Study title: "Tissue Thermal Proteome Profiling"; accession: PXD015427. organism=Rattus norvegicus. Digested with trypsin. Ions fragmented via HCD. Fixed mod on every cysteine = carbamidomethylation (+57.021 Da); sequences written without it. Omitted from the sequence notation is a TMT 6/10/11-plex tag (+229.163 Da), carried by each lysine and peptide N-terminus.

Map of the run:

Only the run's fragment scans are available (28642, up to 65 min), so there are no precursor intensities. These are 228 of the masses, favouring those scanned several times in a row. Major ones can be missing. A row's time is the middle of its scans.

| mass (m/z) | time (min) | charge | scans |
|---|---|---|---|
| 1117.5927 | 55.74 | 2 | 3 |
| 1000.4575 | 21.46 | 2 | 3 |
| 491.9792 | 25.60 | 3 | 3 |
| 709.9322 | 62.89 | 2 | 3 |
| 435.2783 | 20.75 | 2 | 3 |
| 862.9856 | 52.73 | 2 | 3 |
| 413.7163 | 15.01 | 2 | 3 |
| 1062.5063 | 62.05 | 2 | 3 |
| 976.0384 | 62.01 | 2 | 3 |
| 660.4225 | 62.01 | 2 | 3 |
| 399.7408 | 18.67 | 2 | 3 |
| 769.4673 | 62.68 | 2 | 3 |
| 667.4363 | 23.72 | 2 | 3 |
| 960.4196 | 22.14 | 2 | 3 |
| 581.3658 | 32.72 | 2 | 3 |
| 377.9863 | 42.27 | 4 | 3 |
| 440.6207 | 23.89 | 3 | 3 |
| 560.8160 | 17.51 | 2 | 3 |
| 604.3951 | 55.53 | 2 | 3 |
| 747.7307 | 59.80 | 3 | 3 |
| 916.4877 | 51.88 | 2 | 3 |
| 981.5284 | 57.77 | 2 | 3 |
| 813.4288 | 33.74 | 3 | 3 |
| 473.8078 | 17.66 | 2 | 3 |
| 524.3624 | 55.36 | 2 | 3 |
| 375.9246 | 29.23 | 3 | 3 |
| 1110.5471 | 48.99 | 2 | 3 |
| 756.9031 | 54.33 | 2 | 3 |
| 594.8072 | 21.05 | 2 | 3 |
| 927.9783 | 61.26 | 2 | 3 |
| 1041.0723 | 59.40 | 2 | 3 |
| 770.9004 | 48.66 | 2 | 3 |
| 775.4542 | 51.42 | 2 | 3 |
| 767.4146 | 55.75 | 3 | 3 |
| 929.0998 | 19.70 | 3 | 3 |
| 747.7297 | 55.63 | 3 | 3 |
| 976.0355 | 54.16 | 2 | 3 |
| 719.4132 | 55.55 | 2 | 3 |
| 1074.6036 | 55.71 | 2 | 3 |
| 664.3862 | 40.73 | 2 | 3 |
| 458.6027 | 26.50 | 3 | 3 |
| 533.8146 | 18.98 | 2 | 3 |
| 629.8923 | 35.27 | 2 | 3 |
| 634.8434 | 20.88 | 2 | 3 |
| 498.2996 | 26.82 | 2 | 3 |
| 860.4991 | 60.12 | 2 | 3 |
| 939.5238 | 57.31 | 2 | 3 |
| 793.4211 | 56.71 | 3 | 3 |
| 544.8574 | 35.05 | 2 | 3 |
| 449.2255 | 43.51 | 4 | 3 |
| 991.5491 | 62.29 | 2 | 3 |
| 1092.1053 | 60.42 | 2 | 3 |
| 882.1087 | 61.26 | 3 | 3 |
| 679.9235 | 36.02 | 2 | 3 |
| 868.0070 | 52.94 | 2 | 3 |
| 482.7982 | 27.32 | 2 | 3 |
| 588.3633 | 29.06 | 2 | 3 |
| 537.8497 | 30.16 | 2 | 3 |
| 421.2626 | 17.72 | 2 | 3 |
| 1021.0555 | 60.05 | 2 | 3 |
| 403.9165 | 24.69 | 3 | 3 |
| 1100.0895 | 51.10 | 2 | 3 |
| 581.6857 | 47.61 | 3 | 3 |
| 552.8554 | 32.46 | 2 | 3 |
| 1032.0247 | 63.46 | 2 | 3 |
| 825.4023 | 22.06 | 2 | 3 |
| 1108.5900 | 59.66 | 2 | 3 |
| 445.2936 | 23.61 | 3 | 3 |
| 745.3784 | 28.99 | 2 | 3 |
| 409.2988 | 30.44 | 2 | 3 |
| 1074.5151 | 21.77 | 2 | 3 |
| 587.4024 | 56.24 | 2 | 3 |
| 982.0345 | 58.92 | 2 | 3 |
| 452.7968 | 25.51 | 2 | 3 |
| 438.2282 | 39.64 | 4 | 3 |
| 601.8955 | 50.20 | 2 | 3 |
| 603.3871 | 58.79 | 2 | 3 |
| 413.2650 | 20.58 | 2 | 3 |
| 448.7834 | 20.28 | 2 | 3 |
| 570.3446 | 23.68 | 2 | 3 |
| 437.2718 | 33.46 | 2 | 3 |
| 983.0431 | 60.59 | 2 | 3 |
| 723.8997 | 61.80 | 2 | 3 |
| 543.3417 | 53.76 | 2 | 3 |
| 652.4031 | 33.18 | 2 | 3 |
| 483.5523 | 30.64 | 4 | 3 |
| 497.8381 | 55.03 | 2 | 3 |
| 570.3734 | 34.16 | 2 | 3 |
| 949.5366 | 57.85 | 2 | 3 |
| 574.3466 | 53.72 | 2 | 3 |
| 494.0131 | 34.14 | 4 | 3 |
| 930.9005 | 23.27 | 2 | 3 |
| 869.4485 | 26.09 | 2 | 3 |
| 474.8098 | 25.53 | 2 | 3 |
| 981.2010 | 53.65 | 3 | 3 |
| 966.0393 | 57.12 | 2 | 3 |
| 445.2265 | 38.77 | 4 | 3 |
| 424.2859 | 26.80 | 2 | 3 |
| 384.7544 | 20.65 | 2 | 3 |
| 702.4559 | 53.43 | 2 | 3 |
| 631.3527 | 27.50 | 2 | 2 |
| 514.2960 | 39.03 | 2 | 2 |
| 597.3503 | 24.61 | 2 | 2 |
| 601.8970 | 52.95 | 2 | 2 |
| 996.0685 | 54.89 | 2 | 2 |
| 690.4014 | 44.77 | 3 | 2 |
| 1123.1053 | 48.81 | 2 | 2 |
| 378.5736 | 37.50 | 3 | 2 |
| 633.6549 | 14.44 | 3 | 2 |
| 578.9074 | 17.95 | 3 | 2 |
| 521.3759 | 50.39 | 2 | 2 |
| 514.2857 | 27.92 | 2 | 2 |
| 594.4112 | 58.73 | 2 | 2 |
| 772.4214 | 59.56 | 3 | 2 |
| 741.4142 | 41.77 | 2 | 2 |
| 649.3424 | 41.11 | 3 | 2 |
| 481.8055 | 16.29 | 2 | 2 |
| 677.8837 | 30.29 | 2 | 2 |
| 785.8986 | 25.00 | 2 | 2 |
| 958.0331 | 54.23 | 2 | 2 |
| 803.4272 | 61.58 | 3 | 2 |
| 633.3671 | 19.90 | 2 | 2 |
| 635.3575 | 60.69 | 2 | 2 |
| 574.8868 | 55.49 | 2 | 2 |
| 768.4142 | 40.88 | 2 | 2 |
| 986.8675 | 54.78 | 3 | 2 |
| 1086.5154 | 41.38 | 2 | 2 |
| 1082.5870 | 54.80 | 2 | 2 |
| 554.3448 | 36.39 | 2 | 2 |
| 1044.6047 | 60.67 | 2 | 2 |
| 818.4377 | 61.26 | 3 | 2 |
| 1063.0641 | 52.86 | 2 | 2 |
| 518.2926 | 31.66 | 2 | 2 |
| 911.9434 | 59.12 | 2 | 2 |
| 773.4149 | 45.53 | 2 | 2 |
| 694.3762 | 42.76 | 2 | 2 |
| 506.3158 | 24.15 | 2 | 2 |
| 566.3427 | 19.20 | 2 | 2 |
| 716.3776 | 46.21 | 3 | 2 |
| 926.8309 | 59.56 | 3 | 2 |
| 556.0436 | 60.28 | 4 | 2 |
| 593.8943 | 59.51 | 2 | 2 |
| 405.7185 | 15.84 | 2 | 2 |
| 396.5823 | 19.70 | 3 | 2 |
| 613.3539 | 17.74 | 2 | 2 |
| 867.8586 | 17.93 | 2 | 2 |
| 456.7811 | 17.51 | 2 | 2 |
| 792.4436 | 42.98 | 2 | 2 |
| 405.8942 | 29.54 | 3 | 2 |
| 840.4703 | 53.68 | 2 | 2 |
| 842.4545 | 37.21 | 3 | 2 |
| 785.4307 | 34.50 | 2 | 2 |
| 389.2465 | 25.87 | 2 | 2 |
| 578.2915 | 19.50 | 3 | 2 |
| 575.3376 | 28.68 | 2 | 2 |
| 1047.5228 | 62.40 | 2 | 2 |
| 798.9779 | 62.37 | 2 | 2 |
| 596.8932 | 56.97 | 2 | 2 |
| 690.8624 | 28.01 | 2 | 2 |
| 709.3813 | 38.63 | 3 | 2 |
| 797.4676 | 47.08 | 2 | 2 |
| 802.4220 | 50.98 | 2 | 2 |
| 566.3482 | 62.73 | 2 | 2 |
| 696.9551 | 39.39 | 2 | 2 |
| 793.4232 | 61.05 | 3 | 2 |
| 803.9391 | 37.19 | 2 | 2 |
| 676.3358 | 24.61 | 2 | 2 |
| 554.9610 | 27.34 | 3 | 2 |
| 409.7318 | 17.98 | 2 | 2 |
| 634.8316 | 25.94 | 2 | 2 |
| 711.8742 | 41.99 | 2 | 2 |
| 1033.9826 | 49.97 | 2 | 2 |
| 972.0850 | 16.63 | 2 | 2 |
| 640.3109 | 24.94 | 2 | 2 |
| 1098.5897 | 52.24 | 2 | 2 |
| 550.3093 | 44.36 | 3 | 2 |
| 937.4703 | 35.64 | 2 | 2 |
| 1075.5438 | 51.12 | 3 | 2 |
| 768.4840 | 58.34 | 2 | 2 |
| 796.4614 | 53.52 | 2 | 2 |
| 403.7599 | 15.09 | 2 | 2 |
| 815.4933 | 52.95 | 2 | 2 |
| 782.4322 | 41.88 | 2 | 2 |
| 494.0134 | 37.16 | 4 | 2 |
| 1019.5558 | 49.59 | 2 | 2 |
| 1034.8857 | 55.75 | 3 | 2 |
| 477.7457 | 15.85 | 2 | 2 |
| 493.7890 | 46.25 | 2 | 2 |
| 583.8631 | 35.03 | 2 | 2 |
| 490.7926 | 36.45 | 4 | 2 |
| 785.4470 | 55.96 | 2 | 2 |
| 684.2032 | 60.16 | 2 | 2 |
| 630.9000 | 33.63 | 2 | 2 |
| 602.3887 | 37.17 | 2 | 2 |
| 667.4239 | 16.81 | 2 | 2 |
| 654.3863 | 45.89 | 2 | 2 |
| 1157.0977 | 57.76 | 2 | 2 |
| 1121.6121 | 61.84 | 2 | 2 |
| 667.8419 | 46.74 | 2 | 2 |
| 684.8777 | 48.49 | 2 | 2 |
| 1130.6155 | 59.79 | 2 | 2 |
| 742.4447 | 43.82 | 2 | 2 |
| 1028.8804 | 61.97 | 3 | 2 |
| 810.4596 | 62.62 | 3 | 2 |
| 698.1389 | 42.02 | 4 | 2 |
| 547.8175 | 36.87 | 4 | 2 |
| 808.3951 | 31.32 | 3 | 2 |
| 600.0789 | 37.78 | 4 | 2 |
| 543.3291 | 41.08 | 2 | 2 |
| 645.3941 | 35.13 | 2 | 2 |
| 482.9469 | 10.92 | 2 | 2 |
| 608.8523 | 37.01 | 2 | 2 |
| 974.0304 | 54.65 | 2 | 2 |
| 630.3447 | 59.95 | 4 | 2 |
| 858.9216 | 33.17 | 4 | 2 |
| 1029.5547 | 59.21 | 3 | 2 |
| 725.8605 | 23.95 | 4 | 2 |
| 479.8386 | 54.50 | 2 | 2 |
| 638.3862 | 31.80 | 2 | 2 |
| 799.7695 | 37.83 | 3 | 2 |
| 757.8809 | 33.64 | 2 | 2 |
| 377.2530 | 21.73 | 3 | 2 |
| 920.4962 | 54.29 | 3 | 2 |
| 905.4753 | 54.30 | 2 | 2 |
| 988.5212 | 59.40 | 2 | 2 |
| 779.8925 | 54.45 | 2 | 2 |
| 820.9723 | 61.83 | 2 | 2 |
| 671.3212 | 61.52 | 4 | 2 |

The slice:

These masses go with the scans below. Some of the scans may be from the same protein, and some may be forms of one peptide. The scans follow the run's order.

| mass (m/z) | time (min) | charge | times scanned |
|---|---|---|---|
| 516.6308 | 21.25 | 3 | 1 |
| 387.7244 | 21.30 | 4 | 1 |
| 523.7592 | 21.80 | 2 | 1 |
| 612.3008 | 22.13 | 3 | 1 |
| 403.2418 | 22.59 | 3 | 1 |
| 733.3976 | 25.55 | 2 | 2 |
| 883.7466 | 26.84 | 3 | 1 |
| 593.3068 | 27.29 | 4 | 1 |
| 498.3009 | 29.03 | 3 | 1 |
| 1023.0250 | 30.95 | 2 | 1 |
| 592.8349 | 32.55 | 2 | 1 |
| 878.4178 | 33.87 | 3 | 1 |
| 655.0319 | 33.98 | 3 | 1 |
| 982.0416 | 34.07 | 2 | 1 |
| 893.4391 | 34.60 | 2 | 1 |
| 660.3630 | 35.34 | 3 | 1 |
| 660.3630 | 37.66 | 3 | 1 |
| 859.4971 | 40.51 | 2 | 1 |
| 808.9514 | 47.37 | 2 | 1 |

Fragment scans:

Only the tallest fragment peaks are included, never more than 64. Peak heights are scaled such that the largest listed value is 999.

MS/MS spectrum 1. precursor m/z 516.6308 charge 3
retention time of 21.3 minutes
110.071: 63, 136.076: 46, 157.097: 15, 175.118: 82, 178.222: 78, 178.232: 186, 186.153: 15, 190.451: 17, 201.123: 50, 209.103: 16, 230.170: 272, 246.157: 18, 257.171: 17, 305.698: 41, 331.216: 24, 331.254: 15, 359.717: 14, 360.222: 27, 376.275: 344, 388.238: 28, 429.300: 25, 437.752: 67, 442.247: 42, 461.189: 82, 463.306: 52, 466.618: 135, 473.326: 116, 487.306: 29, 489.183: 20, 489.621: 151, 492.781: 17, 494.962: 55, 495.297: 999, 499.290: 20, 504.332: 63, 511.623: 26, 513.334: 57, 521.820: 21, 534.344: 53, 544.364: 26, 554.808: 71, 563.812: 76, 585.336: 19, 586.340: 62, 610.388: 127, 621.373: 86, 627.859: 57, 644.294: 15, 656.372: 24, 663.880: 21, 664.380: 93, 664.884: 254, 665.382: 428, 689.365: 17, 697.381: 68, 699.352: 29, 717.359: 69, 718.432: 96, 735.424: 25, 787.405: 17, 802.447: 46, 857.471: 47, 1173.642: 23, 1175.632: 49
Peak labels: 376.275: y1 +K, 513.334: y2 +H, 257.171: y2²⁺, 610.388: y3 +P, 305.698: y3²⁺, 521.820: y6²⁺ +IYR, 586.340: y7²⁺ +E, 442.247: b2-CH4SO, 495.297: p-CH4SO³⁺, 110.071: imm H, 136.076: imm Y, 230.170: cleaved tag
Top candidate: M(+15.99)EIYRPHK - 90%
Protein: Histone deacetylase 1 (Hdac1, Q4QQW4)

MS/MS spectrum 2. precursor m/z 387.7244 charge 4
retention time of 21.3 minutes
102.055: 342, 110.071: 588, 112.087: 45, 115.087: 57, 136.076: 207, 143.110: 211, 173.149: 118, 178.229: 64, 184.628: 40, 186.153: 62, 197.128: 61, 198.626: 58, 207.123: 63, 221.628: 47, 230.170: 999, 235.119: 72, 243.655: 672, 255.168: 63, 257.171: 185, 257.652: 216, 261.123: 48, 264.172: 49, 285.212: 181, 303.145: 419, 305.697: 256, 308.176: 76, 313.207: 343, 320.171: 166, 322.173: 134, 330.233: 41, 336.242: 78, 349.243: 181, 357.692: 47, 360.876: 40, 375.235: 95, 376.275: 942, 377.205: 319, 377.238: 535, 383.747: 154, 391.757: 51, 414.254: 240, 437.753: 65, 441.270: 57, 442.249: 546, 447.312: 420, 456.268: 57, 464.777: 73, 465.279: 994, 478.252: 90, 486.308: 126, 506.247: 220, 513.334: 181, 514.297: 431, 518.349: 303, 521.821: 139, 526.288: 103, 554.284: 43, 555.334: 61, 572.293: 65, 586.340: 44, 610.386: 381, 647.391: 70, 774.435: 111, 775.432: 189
Same neutral mass as scan 1, in a different charge state and at about the same time. The peaks in common include scan 1's y1, y2, y2²⁺, y3, y3²⁺, y6²⁺ and y7²⁺.
Peak labels: 376.275: y1 +K, 513.334: y2 +H, 257.171: y2²⁺, 610.386: y3 +P, 305.697: y3²⁺, 383.747: y4²⁺ +R, 465.279: y5²⁺ +Y, 521.821: y6²⁺ +I, 586.340: y7²⁺ +E, 377.205: b1 +M(+15.99), 506.247: b2 +E, 375.235: y4-NH3²⁺, 442.249: b2-CH4SO, 555.334: b3-CH4SO, 478.252: a2, 554.284: int. YRPH, 102.055: imm E, 110.071: imm H, 112.087: imm R-NH3, 136.076: imm Y, 230.170: cleaved tag
Top candidate: M(+15.99)EIYRPHK - 99%
Protein: Histone deacetylase 1 (Hdac1, Q4QQW4)

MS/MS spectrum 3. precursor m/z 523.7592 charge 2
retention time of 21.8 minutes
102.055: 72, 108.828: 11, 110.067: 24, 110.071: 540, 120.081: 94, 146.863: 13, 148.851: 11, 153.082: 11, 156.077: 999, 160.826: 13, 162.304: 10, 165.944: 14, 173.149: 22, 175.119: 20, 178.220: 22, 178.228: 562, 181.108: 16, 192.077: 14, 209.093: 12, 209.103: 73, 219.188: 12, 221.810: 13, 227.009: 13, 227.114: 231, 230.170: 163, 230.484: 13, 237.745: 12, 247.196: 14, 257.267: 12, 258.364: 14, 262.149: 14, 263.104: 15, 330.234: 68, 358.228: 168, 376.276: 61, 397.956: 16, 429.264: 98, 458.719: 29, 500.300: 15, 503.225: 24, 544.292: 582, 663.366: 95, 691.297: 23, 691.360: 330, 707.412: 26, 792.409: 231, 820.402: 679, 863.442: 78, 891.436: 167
Peak labels: 156.077: y1 +H, 227.114: y2 +A, 503.225: y4 +FE, 358.228: b1 +Q, 429.264: b2 +A, 544.292: b3 +D, 691.360: b4 +F, 820.402: b5 +E, 891.436: b6 +A, 209.103: y2-H2O, 330.234: a1, 663.366: a4, 792.409: a5, 863.442: a6, 263.104: int. DF, 102.055: imm E, 110.071: imm H, 120.081: imm F, 230.170: cleaved tag
Top candidate: QADFEAH - 98%
Protein: GMP synthase [glutamine-hydrolyzing] (Gmps, Q4V7C6)

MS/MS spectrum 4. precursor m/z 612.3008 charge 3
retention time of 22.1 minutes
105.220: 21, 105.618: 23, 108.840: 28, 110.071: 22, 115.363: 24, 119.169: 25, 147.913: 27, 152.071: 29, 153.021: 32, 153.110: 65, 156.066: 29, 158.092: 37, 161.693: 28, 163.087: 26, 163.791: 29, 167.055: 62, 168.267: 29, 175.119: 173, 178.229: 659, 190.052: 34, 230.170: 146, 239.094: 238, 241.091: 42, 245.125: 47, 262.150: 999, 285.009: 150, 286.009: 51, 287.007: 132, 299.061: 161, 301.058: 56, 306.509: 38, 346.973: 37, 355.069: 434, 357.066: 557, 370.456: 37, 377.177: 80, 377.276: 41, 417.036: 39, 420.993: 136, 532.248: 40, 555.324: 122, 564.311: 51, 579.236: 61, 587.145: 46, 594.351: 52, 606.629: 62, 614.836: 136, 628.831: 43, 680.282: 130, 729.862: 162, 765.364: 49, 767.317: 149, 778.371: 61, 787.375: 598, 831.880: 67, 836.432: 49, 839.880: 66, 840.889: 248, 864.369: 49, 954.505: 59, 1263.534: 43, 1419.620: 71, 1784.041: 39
Peak labels: 175.119: y1 +R, 262.150: y2 +S, 377.177: y3 +D, 579.236: y5 +SD, 680.282: y6 +T, 767.317: y7 +S, 864.369: y8 +P, 1263.534: y13, 628.831: b10²⁺, 729.862: b12²⁺ +SD, 787.375: b13²⁺ +D, 158.092: y1-NH3, 245.125: y2-NH3, 555.324: b2-NH3, 954.505: b7-NH3, 778.371: b13-H2O²⁺, 606.629: p-NH3³⁺, 230.170: cleaved tag
Top candidate: WRPSTGGPSTSDDSR - 99%
Protein: Zinc finger CCHC-type and RNA-binding motif-containing protein 1 (Zcrb1, Q499V6)

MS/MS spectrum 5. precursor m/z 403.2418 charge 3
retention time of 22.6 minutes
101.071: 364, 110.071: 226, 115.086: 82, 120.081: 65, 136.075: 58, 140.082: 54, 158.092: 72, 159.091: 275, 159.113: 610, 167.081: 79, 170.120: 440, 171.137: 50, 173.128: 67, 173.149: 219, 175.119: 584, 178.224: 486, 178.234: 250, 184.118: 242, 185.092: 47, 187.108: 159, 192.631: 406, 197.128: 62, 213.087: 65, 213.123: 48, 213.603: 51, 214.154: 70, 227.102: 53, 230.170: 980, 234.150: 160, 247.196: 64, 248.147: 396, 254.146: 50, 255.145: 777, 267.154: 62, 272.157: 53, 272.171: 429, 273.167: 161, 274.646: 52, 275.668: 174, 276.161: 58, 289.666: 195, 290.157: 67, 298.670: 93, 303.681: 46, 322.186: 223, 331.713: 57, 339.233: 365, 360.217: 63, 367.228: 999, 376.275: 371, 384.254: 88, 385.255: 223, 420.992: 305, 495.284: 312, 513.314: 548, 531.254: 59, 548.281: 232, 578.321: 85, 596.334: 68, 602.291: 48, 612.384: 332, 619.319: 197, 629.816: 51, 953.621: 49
Peak labels: 175.119: y1 +R, 272.171: y2 +P, 385.255: y3 +L, 513.314: y4 +Q, 612.384: y5 +V, 367.228: b1 +H, 184.118: b1²⁺, 495.284: b2 +Q, 248.147: b2²⁺, 596.334: b3 +T, 298.670: b3²⁺, 158.092: y1-NH3, 255.145: y2-NH3, 578.321: b3-H2O, 289.666: b3-H2O²⁺, 290.157: b3-NH3²⁺, 339.233: a1, 101.071: imm Q, 110.071: imm H, 230.170: cleaved tag
Top candidate: HQTVQLPR - 99%
Protein: Polypyrimidine tract-binding protein 2 (Ptbp2, Q66H20)

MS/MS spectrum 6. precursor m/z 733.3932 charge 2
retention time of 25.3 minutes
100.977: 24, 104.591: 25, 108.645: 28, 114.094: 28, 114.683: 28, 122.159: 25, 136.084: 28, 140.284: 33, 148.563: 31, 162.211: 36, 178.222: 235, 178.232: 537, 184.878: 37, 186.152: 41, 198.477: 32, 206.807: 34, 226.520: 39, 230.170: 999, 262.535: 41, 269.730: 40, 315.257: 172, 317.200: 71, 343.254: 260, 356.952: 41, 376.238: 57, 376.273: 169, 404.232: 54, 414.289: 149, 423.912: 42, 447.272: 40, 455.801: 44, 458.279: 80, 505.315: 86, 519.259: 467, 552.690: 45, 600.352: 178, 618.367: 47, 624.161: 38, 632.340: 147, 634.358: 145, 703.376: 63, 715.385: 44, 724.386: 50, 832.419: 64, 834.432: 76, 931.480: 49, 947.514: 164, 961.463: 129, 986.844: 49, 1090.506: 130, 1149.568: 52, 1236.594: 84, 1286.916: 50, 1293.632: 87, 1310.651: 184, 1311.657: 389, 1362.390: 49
Peak labels: 376.273: y1 +K, 505.315: y2 +E, 634.358: y3 +E, 834.432: y5 +AE, 947.514: y6 +L, 1149.568: y8 +SD, 317.200: b1 +S, 404.232: b2 +S, 519.259: b3 +D, 632.340: b4 +L, 703.376: b5 +A, 832.419: b6 +E, 961.463: b7 +E, 1090.506: b8 +E, 376.238: a2, 724.386: p-H2O²⁺, 230.170: cleaved tag
Top candidate: SSDLAEEEK - 99%
Protein: M-phase phosphoprotein 8 (Mphosph8, G3V8T1)

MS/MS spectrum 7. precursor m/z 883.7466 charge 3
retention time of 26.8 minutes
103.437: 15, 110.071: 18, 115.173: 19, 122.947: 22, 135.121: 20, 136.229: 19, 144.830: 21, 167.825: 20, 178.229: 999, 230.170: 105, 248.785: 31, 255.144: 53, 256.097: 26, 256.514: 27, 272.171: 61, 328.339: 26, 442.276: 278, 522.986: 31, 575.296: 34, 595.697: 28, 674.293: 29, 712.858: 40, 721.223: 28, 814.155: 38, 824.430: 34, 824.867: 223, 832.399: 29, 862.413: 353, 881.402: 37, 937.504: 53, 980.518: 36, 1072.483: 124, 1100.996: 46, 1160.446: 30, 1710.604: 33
Peak labels: 272.171: y2 +PR, 442.276: y4 +GI, 575.296: b4, 832.399: b6 +QE, 824.867: b13²⁺, 881.402: b14²⁺ +I, 255.144: y2-NH3, 937.504: y9-CH4SO, 1072.483: y19-H2O²⁺, 862.413: p-CH4SO³⁺, 230.170: cleaved tag
Top candidate: SGNSQEEAETRDDISPM(+15.99)DGIPR - 90%
Protein: Hormone-sensitive lipase (Lipe, P15304)

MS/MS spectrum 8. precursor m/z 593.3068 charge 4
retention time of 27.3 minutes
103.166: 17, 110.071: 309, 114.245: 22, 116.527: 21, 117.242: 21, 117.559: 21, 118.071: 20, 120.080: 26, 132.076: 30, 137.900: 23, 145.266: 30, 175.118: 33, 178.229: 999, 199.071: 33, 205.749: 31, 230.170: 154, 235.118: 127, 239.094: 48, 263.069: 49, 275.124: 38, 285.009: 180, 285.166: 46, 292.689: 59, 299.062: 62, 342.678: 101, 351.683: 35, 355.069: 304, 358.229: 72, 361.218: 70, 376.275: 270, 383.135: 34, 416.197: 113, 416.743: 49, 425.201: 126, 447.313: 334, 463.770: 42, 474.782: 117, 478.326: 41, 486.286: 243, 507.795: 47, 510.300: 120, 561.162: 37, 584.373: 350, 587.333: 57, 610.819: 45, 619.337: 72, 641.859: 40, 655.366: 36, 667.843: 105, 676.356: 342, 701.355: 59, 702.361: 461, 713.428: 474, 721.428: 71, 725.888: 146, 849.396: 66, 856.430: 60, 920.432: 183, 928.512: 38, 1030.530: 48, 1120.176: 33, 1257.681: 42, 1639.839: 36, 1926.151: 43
Peak labels: 376.275: y1 +K, 447.313: y2 +A, 584.373: y3 +H, 292.689: y3²⁺, 721.428: y4 +H, 361.218: y4²⁺, 474.782: y7²⁺ +GGL, 510.300: y8²⁺ +A, 619.337: y9²⁺ +W(+31.99), 676.356: y10²⁺ +N, 725.888: y11²⁺ +V, 358.229: b1 +Q, 486.286: b2 +Q, 587.333: b3 +T, 702.361: b4 +D, 849.396: b5 +M(+15.99), 920.432: b6 +A, 610.819: y9-NH3²⁺, 667.843: y10-NH3²⁺, 856.430: b6-CH4SO, 263.069: int. DM(+15.99), 275.124: int. HH, 110.071: imm H, 230.170: cleaved tag
Top candidate: QQTDM(+15.99)AVNW(+31.99)AGGLHHAK - 90%
Protein: a variant or close relative of Histone deacetylase 1 (Hdac1, Q4QQW4)

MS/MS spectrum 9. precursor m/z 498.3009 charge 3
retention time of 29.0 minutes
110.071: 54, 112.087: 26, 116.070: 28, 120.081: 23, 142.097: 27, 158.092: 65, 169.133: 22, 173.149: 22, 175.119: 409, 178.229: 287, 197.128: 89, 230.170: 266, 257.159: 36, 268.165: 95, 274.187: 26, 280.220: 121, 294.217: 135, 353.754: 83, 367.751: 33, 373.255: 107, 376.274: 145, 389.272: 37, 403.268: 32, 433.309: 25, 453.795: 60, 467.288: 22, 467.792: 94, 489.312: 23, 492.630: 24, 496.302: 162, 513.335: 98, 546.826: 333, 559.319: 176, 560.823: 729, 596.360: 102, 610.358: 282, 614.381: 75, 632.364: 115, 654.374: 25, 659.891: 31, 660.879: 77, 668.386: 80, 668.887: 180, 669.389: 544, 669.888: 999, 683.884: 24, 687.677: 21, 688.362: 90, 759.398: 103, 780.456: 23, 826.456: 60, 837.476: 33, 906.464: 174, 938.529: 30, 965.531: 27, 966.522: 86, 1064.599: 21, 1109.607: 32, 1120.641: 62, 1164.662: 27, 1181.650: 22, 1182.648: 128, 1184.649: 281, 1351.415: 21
Peak labels: 175.119: y1 +R, 274.187: y2 +V, 373.255: y3 +V, 559.319: y5 +GE, 688.362: y6 +E, 759.398: y7 +A, 906.464: y8 +F, 294.217: b1²⁺ +K, 367.751: b2²⁺ +F, 403.268: b3²⁺ +A, 467.792: b4²⁺ +E, 496.302: b5²⁺ +G, 1120.641: b6 +E, 560.823: b6²⁺, 610.358: b7²⁺ +V, 659.891: b8²⁺ +V, 158.092: y1-NH3, 257.159: y2-NH3, 492.630: p-NH3³⁺, 112.087: imm R-NH3, 120.081: imm F, 230.170: cleaved tag
Top candidate: KFAEGEVVR - 99%
Protein: Delta(14)-sterol reductase LBR (AABR07021955.1, A0A0G2JU83)

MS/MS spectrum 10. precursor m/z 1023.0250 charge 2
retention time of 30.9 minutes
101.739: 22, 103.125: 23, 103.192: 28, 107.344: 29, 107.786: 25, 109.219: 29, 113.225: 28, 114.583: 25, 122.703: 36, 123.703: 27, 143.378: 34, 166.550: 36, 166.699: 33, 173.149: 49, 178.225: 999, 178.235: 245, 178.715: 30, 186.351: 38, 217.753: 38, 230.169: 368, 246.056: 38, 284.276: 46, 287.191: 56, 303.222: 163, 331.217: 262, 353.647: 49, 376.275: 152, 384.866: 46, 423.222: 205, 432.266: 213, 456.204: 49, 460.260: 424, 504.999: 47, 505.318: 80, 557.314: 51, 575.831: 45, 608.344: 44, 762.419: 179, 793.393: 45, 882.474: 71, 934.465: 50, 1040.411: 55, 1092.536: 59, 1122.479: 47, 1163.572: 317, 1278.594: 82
Peak labels: 376.275: y1 +K, 505.318: y2 +E, 762.419: y4 +QE, 934.465: y6 +GD, 1092.536: y8 +SA, 1163.572: y9 +A, 1278.594: y10 +N(+0.98), 793.393: y13²⁺ +PPL, 331.217: b1 +T, 460.260: b2 +E, 557.314: b3 +P, 882.474: b6 +PLN(+0.98), 303.222: a1, 432.266: a2, 423.222: int. PPLN(+0.98), 230.169: cleaved tag
Top candidate: TEPPLN(+0.98)ASAGDQEEK - 99%
Protein: Hypoxia up-regulated protein 1 (Hyou1, Q63617)

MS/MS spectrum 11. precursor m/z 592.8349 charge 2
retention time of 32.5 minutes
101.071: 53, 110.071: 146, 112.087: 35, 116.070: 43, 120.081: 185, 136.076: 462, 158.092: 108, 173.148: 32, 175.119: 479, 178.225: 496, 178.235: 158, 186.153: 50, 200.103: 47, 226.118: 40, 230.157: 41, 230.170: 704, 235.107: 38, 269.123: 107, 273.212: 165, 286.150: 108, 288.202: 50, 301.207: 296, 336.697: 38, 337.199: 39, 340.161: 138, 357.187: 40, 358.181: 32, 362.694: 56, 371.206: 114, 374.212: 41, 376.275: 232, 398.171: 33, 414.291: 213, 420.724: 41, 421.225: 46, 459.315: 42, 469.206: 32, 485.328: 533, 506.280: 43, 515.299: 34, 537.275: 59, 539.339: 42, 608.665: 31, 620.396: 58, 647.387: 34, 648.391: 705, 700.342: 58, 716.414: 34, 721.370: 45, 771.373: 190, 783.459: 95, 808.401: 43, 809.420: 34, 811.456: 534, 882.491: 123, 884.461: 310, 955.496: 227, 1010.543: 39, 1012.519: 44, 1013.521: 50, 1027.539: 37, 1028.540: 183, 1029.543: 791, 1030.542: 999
Peak labels: 175.119: y1 +R, 374.212: y3 +AQ, 537.275: y4 +Y, 700.342: y5 +Y, 771.373: y6 +A, 884.461: y7 +L, 301.207: b1 +A, 414.291: b2 +L, 485.328: b3 +A, 648.391: b4 +Y, 811.456: b5 +Y, 882.491: b6 +A, 1010.543: b7 +Q, 158.092: y1-NH3, 286.150: y2-NH3, 357.187: y3-NH3, 273.212: a1, 620.396: a4, 783.459: a5, 200.103: int. AQ, 235.107: int. AY, 398.171: int. AYY, 469.206: int. AYYA, 101.071: imm Q, 112.087: imm R-NH3, 136.076: imm Y, 230.170: cleaved tag
Top candidate: ALAYYAQR - 99%
Protein: Hormone-sensitive lipase (Lipe, P15304)

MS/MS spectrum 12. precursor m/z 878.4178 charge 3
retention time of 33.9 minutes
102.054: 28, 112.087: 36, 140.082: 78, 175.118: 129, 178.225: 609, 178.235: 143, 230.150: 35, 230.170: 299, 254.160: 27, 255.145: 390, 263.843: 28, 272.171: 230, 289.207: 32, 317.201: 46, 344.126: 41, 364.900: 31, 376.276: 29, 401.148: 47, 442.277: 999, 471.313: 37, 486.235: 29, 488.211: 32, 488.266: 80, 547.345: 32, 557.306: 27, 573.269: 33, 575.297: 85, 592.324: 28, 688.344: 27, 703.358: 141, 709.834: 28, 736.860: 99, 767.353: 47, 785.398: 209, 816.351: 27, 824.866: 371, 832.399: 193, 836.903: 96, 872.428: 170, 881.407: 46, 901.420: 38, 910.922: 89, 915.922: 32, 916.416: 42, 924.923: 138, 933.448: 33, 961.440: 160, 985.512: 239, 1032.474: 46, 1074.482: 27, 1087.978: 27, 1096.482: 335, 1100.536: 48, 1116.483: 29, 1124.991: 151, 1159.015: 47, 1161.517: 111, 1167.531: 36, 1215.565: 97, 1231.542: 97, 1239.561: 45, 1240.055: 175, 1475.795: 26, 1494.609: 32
Compared with scan 7, this peptide measures about 15.99 Da lighter. The peaks in common include scan 7's b4, b6, b13²⁺, b14²⁺, y2 and y4.
Peak labels: 175.118: y1 +R, 272.171: y2 +P, 442.277: y4 +GI, 557.306: y5 +D, 688.344: y6 +M, 785.398: y7 +P, 872.428: y8 +S, 985.512: y9 +I, 1100.536: y10 +D, 1215.565: y11 +D, 736.860: y13²⁺ +TR, 836.903: y15²⁺ +AE, 901.420: y16²⁺ +E, 1159.015: y21²⁺, 317.201: b1 +S, 488.266: b3 +GN, 575.297: b4 +S, 703.358: b5 +Q, 832.399: b6 +E, 961.440: b7 +E, 1032.474: b8 +A, 1161.517: b9 +E, 709.834: b11²⁺ +TR, 767.353: b12²⁺ +D, 824.866: b13²⁺ +D, 881.407: b14²⁺ +I, 924.923: b15²⁺ +S, 1096.482: b18²⁺ +PMD, 1124.991: b19²⁺ +G, 254.160: y2-H2O, 255.145: y2-NH3, 816.351: b13-NH3²⁺, 915.922: b15-H2O²⁺, 916.416: b15-NH3²⁺, 1087.978: b18-NH3²⁺, 1116.483: b19-NH3²⁺, 289.207: a1, 933.448: a7, 344.126: int. PMD, 401.148: int. PMDG, 488.211: int. TRDD, 102.054: imm E, 112.087: imm R-NH3, 230.170: cleaved tag
Top candidate: SGNSQEEAETRDDISPMDGIPR - 99%
Protein: Hormone-sensitive lipase (Lipe, P15304)

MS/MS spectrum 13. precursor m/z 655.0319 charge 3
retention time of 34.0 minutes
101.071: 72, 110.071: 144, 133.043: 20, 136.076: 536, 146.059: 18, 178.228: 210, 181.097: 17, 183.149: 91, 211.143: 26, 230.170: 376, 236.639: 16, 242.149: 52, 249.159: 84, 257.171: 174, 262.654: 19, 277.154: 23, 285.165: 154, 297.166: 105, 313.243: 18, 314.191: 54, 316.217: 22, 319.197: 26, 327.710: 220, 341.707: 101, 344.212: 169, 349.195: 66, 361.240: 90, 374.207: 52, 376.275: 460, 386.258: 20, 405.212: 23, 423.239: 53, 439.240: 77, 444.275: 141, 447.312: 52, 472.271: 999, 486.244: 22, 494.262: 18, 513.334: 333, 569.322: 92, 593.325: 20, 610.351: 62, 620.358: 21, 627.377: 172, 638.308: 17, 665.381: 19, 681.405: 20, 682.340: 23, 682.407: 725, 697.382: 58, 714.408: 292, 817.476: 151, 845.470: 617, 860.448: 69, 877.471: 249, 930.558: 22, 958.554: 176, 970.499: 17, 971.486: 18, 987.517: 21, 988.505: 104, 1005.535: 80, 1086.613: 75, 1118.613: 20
Peak labels: 376.275: y1 +K, 513.334: y2 +H, 257.171: y2²⁺, 627.377: y3 +N, 314.191: y3²⁺, 714.408: y4 +S, 877.471: y5 +Y, 439.240: y5²⁺, 1005.535: y6 +Q, 1118.613: y7 +I, 344.212: b1 +N, 472.271: b2 +Q, 569.322: b3 +P, 682.407: b4 +I, 845.470: b5 +Y, 958.554: b6 +I, 1086.613: b7 +Q, 610.351: y3-NH3, 697.382: y4-NH3, 349.195: y4-NH3²⁺, 860.448: y5-NH3, 987.517: y6-H2O, 988.505: y6-NH3, 494.262: y6-H2O²⁺, 665.381: b4-NH3, 316.217: a1, 444.275: a2, 817.476: a5, 930.558: a6, 183.149: int. PI-CO, 211.143: int. PI, 242.149: int. IQ, 249.159: int. IY-CO, 277.154: int. IY, 374.207: int. PIY, 405.212: int. YIQ, 101.071: imm Q, 110.071: imm H, 136.076: imm Y, 230.170: cleaved tag
Top candidate: NQPIYIQYSNHK - 99%
Protein: Polypyrimidine tract-binding protein 2 (Ptbp2, Q66H20)

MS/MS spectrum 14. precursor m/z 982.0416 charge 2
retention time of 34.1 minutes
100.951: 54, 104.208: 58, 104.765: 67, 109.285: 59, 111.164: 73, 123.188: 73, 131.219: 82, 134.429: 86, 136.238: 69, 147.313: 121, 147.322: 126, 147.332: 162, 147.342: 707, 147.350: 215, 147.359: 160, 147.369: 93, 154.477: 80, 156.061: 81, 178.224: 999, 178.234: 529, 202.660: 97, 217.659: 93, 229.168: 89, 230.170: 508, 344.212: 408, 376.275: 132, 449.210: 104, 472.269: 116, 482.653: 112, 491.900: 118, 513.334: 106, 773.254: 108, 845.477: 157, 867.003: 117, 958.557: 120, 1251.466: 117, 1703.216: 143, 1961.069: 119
Same neutral mass as scan 13, in a different charge state and at about the same time. Shared peaks include scan 13's b1, b2, b5, b6, y1 and y2.
Peak labels: 376.275: y1 +K, 513.334: y2 +H, 344.212: b1 +N, 472.269: b2 +Q, 845.477: b5 +PIY, 958.557: b6 +I, 230.170: cleaved tag
Top candidate: NQPIYIQYSNHK - 99%
Protein: Polypyrimidine tract-binding protein 2 (Ptbp2, Q66H20)

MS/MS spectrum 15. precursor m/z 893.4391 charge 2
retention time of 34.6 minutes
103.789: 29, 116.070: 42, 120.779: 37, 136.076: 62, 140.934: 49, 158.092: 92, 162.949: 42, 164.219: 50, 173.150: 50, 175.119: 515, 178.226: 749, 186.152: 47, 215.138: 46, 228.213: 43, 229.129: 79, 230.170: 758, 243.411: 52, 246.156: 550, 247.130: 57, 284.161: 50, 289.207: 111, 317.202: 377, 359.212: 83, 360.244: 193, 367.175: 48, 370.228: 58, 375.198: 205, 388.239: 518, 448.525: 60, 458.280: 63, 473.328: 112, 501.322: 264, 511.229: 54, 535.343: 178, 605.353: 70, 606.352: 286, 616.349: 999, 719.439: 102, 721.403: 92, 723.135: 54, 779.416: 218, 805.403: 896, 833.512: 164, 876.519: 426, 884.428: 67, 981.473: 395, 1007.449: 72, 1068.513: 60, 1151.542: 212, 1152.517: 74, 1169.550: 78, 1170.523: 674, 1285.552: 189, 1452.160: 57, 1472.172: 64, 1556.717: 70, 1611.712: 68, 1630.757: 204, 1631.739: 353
Peak labels: 175.119: y1 +R, 246.156: y2 +A, 375.198: y3 +E, 805.403: y7, 1170.523: y10 +YSD, 1285.552: y11 +D, 317.202: b1 +S, 388.239: b2 +A, 501.322: b3 +I, 616.349: b4 +D, 779.416: b5 +Y, 981.473: b7 +SD, 1068.513: b8 +S, 1169.550: b9 +T, 158.092: y1-NH3, 229.129: y2-NH3, 1152.517: y10-H2O, 370.228: b2-H2O, 1151.542: b9-H2O, 289.207: a1, 360.244: a2, 473.328: a3, 884.428: p-H2O²⁺, 215.138: int. TL, 136.076: imm Y, 230.170: cleaved tag
Top candidate: SAIDYSDSTLEEAR - 99%
Protein: cysteine--tRNA ligase (Cars2, A0A8I5ZXZ9)

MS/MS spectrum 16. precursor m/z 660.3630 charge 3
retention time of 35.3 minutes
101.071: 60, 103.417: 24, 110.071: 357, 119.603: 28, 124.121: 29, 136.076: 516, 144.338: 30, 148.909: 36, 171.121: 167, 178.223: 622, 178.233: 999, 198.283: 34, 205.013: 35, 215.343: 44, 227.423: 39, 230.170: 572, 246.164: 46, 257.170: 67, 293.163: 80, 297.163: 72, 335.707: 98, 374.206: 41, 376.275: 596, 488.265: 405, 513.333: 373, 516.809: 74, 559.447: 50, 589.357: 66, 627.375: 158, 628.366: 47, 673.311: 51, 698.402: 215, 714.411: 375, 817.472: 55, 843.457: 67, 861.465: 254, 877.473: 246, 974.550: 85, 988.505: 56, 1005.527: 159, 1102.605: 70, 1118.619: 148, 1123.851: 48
Peak labels: nothing assigned
Top candidate: no reliable match

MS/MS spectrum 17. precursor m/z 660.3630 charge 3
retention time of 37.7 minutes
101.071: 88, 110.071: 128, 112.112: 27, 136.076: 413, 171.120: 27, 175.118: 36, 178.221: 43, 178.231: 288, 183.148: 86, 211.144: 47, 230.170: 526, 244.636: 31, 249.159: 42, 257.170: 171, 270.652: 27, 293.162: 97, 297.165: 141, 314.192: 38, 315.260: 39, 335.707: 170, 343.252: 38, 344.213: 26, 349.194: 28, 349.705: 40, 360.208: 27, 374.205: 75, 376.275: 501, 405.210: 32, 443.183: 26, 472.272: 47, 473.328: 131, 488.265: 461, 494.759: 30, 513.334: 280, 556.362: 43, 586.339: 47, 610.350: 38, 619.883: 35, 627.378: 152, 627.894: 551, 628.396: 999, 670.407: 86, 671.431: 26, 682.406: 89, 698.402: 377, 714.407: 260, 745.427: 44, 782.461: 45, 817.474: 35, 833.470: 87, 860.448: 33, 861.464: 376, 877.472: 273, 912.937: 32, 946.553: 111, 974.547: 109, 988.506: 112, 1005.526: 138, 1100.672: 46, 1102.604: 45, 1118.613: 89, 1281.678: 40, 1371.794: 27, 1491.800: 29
Peak labels: 376.275: y1 +K, 513.334: y2 +H, 257.170: y2²⁺, 627.378: y3 +N, 314.192: y3²⁺, 714.407: y4 +S, 877.472: y5 +Y, 1005.526: y6 +Q, 1118.613: y7 +I, 1281.678: y8 +Y, 344.213: b1 +N, 472.272: b2 +Q, 698.402: b4 +P(+15.99)I, 861.464: b5 +Y, 974.547: b6 +I, 1102.604: b7 +Q, 610.350: y3-NH3, 349.194: y4-NH3²⁺, 860.448: y5-NH3, 988.506: y6-NH3, 494.759: y6-NH3²⁺, 670.407: a4, 833.470: a5, 946.553: a6, 405.210: int. YIQ, 101.071: imm Q, 110.071: imm H, 136.076: imm Y, 230.170: cleaved tag
Top candidate: NQP(+15.99)IYIQYSNHK - 30%; none of these - 70%
Protein: Polypyrimidine tract-binding protein 2 (Ptbp2, Q66H20), if the peptide is right

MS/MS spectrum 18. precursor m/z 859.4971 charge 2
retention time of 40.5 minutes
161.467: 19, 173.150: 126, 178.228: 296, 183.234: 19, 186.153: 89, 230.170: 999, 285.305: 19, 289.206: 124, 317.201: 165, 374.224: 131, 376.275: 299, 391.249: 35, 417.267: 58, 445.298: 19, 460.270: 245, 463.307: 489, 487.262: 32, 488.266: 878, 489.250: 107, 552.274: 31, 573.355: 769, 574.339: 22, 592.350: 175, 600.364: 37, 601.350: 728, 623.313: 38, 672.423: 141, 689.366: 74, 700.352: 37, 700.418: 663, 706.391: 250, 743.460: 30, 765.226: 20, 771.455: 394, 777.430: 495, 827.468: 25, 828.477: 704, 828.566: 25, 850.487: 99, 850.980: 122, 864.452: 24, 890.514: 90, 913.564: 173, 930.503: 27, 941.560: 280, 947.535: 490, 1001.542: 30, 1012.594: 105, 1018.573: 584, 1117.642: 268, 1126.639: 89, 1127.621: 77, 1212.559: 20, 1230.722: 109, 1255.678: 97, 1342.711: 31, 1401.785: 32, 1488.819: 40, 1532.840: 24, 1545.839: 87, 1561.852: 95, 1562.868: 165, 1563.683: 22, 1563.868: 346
Peak labels: 376.275: y1 +K, 463.307: y2 +S, 592.350: y3 +E, 706.391: y4 +N, 777.430: y5 +A, 890.514: y6 +I, 947.535: y7 +G, 1018.573: y8 +A, 1117.642: y9 +V, 1230.722: y10 +I, 1401.785: y12 +GN, 317.201: b1 +S, 374.224: b2 +G, 488.266: b3 +N, 601.350: b4 +I, 700.418: b5 +V, 771.455: b6 +A, 828.477: b7 +G, 941.560: b8 +I, 1012.594: b9 +A, 1126.639: b10 +N, 1255.678: b11 +E, 1342.711: b12 +S, 445.298: y2-H2O, 574.339: y3-H2O, 689.366: y4-NH3, 930.503: y7-NH3, 1001.542: y8-NH3, 289.206: a1, 460.270: a3, 573.355: a4, 672.423: a5, 743.460: a6, 913.564: a8, 850.487: p-H2O²⁺, 850.980: p-NH3²⁺, 230.170: cleaved tag
Top candidate: SGNIVAGIANESK - 99%
Protein: GMP synthase [glutamine-hydrolyzing] (Gmps, Q4V7C6)

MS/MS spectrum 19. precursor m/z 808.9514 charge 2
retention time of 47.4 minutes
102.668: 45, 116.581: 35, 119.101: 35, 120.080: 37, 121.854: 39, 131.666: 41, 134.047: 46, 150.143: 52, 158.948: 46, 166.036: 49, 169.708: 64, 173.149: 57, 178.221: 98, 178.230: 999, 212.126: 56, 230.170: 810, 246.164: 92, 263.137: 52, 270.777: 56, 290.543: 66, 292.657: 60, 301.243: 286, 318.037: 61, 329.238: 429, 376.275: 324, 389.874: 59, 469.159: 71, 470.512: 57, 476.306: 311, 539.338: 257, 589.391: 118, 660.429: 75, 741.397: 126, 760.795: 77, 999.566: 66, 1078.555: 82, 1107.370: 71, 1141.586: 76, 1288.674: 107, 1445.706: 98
Peak labels: 376.275: y1 +K, 539.338: y2 +Y, 741.397: y4 +SD, 1141.586: y8, 329.238: b1 +V, 476.306: b2 +F, 589.391: b3 +L, 660.429: b4 +A, 1078.555: b8, 301.243: a1, 120.080: imm F, 230.170: cleaved tag
Top candidate: VFLATN(+0.98)SDYK - 98%
Protein: Cytosolic purine 5'-nucleotidase (Nt5c2, D3ZMY7)

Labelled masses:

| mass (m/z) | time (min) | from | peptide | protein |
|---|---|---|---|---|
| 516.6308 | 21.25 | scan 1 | M(+15.99)EIYRPHK | Hdac1 |
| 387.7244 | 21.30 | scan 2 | M(+15.99)EIYRPHK | Hdac1 |
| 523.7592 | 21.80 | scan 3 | QADFEAH | Gmps |
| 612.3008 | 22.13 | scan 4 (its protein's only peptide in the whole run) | WRPSTGGPSTSDDSR | Zcrb1 (rests on one peptide) |
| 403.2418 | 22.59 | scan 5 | HQTVQLPR | Ptbp2 |
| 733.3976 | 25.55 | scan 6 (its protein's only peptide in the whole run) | SSDLAEEEK | Mphosph8 (rests on one peptide) |
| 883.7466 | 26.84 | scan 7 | SGNSQEEAETRDDISPM(+15.99)DGIPR | Lipe |
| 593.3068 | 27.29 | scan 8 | QQTDM(+15.99)AVNW(+31.99)AGGLHHAK | a variant or close relative of Hdac1 |
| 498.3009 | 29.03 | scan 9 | KFAEGEVVR | Delta(14)-sterol reductase LBR (A0A0G2JU83) |
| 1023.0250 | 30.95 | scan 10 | TEPPLN(+0.98)ASAGDQEEK | Hyou1 |
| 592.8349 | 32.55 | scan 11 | ALAYYAQR | Lipe |
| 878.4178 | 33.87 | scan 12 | SGNSQEEAETRDDISPMDGIPR | Lipe |
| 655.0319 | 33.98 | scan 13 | NQPIYIQYSNHK | Ptbp2 |
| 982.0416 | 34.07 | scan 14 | NQPIYIQYSNHK | Ptbp2 |
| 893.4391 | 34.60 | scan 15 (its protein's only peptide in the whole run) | SAIDYSDSTLEEAR | Cars2 (rests on one peptide) |
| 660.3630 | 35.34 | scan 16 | no label | - |
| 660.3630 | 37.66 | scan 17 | NQP(+15.99)IYIQYSNHK (only a guess) | Ptbp2, if the peptide is right |
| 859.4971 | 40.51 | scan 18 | SGNIVAGIANESK | Gmps |
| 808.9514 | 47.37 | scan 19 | VFLATN(+0.98)SDYK | Nt5c2 |

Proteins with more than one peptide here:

- Scans 1, 2 and 8: 2 peptides of Histone deacetylase 1 (Hdac1, Q4QQW4) or of its close relatives.
- Scans 3 and 18: 2 peptides of GMP synthase [glutamine-hydrolyzing] (Gmps, Q4V7C6). These scans cover residues 170-182 and 590-596 of its 693 residues.
- Scans 5, 13 and 14: 2 peptides of Polypyrimidine tract-binding protein 2 (Ptbp2, Q66H20). These scans cover residues 123-134 and 412-419 of its 531 residues. Scan 17 may belong here too.
- Scans 7, 11 and 12: 2 peptides of Hormone-sensitive lipase (Lipe, P15304). These scans cover residues 423-430 and 924-945 of its 1068 residues.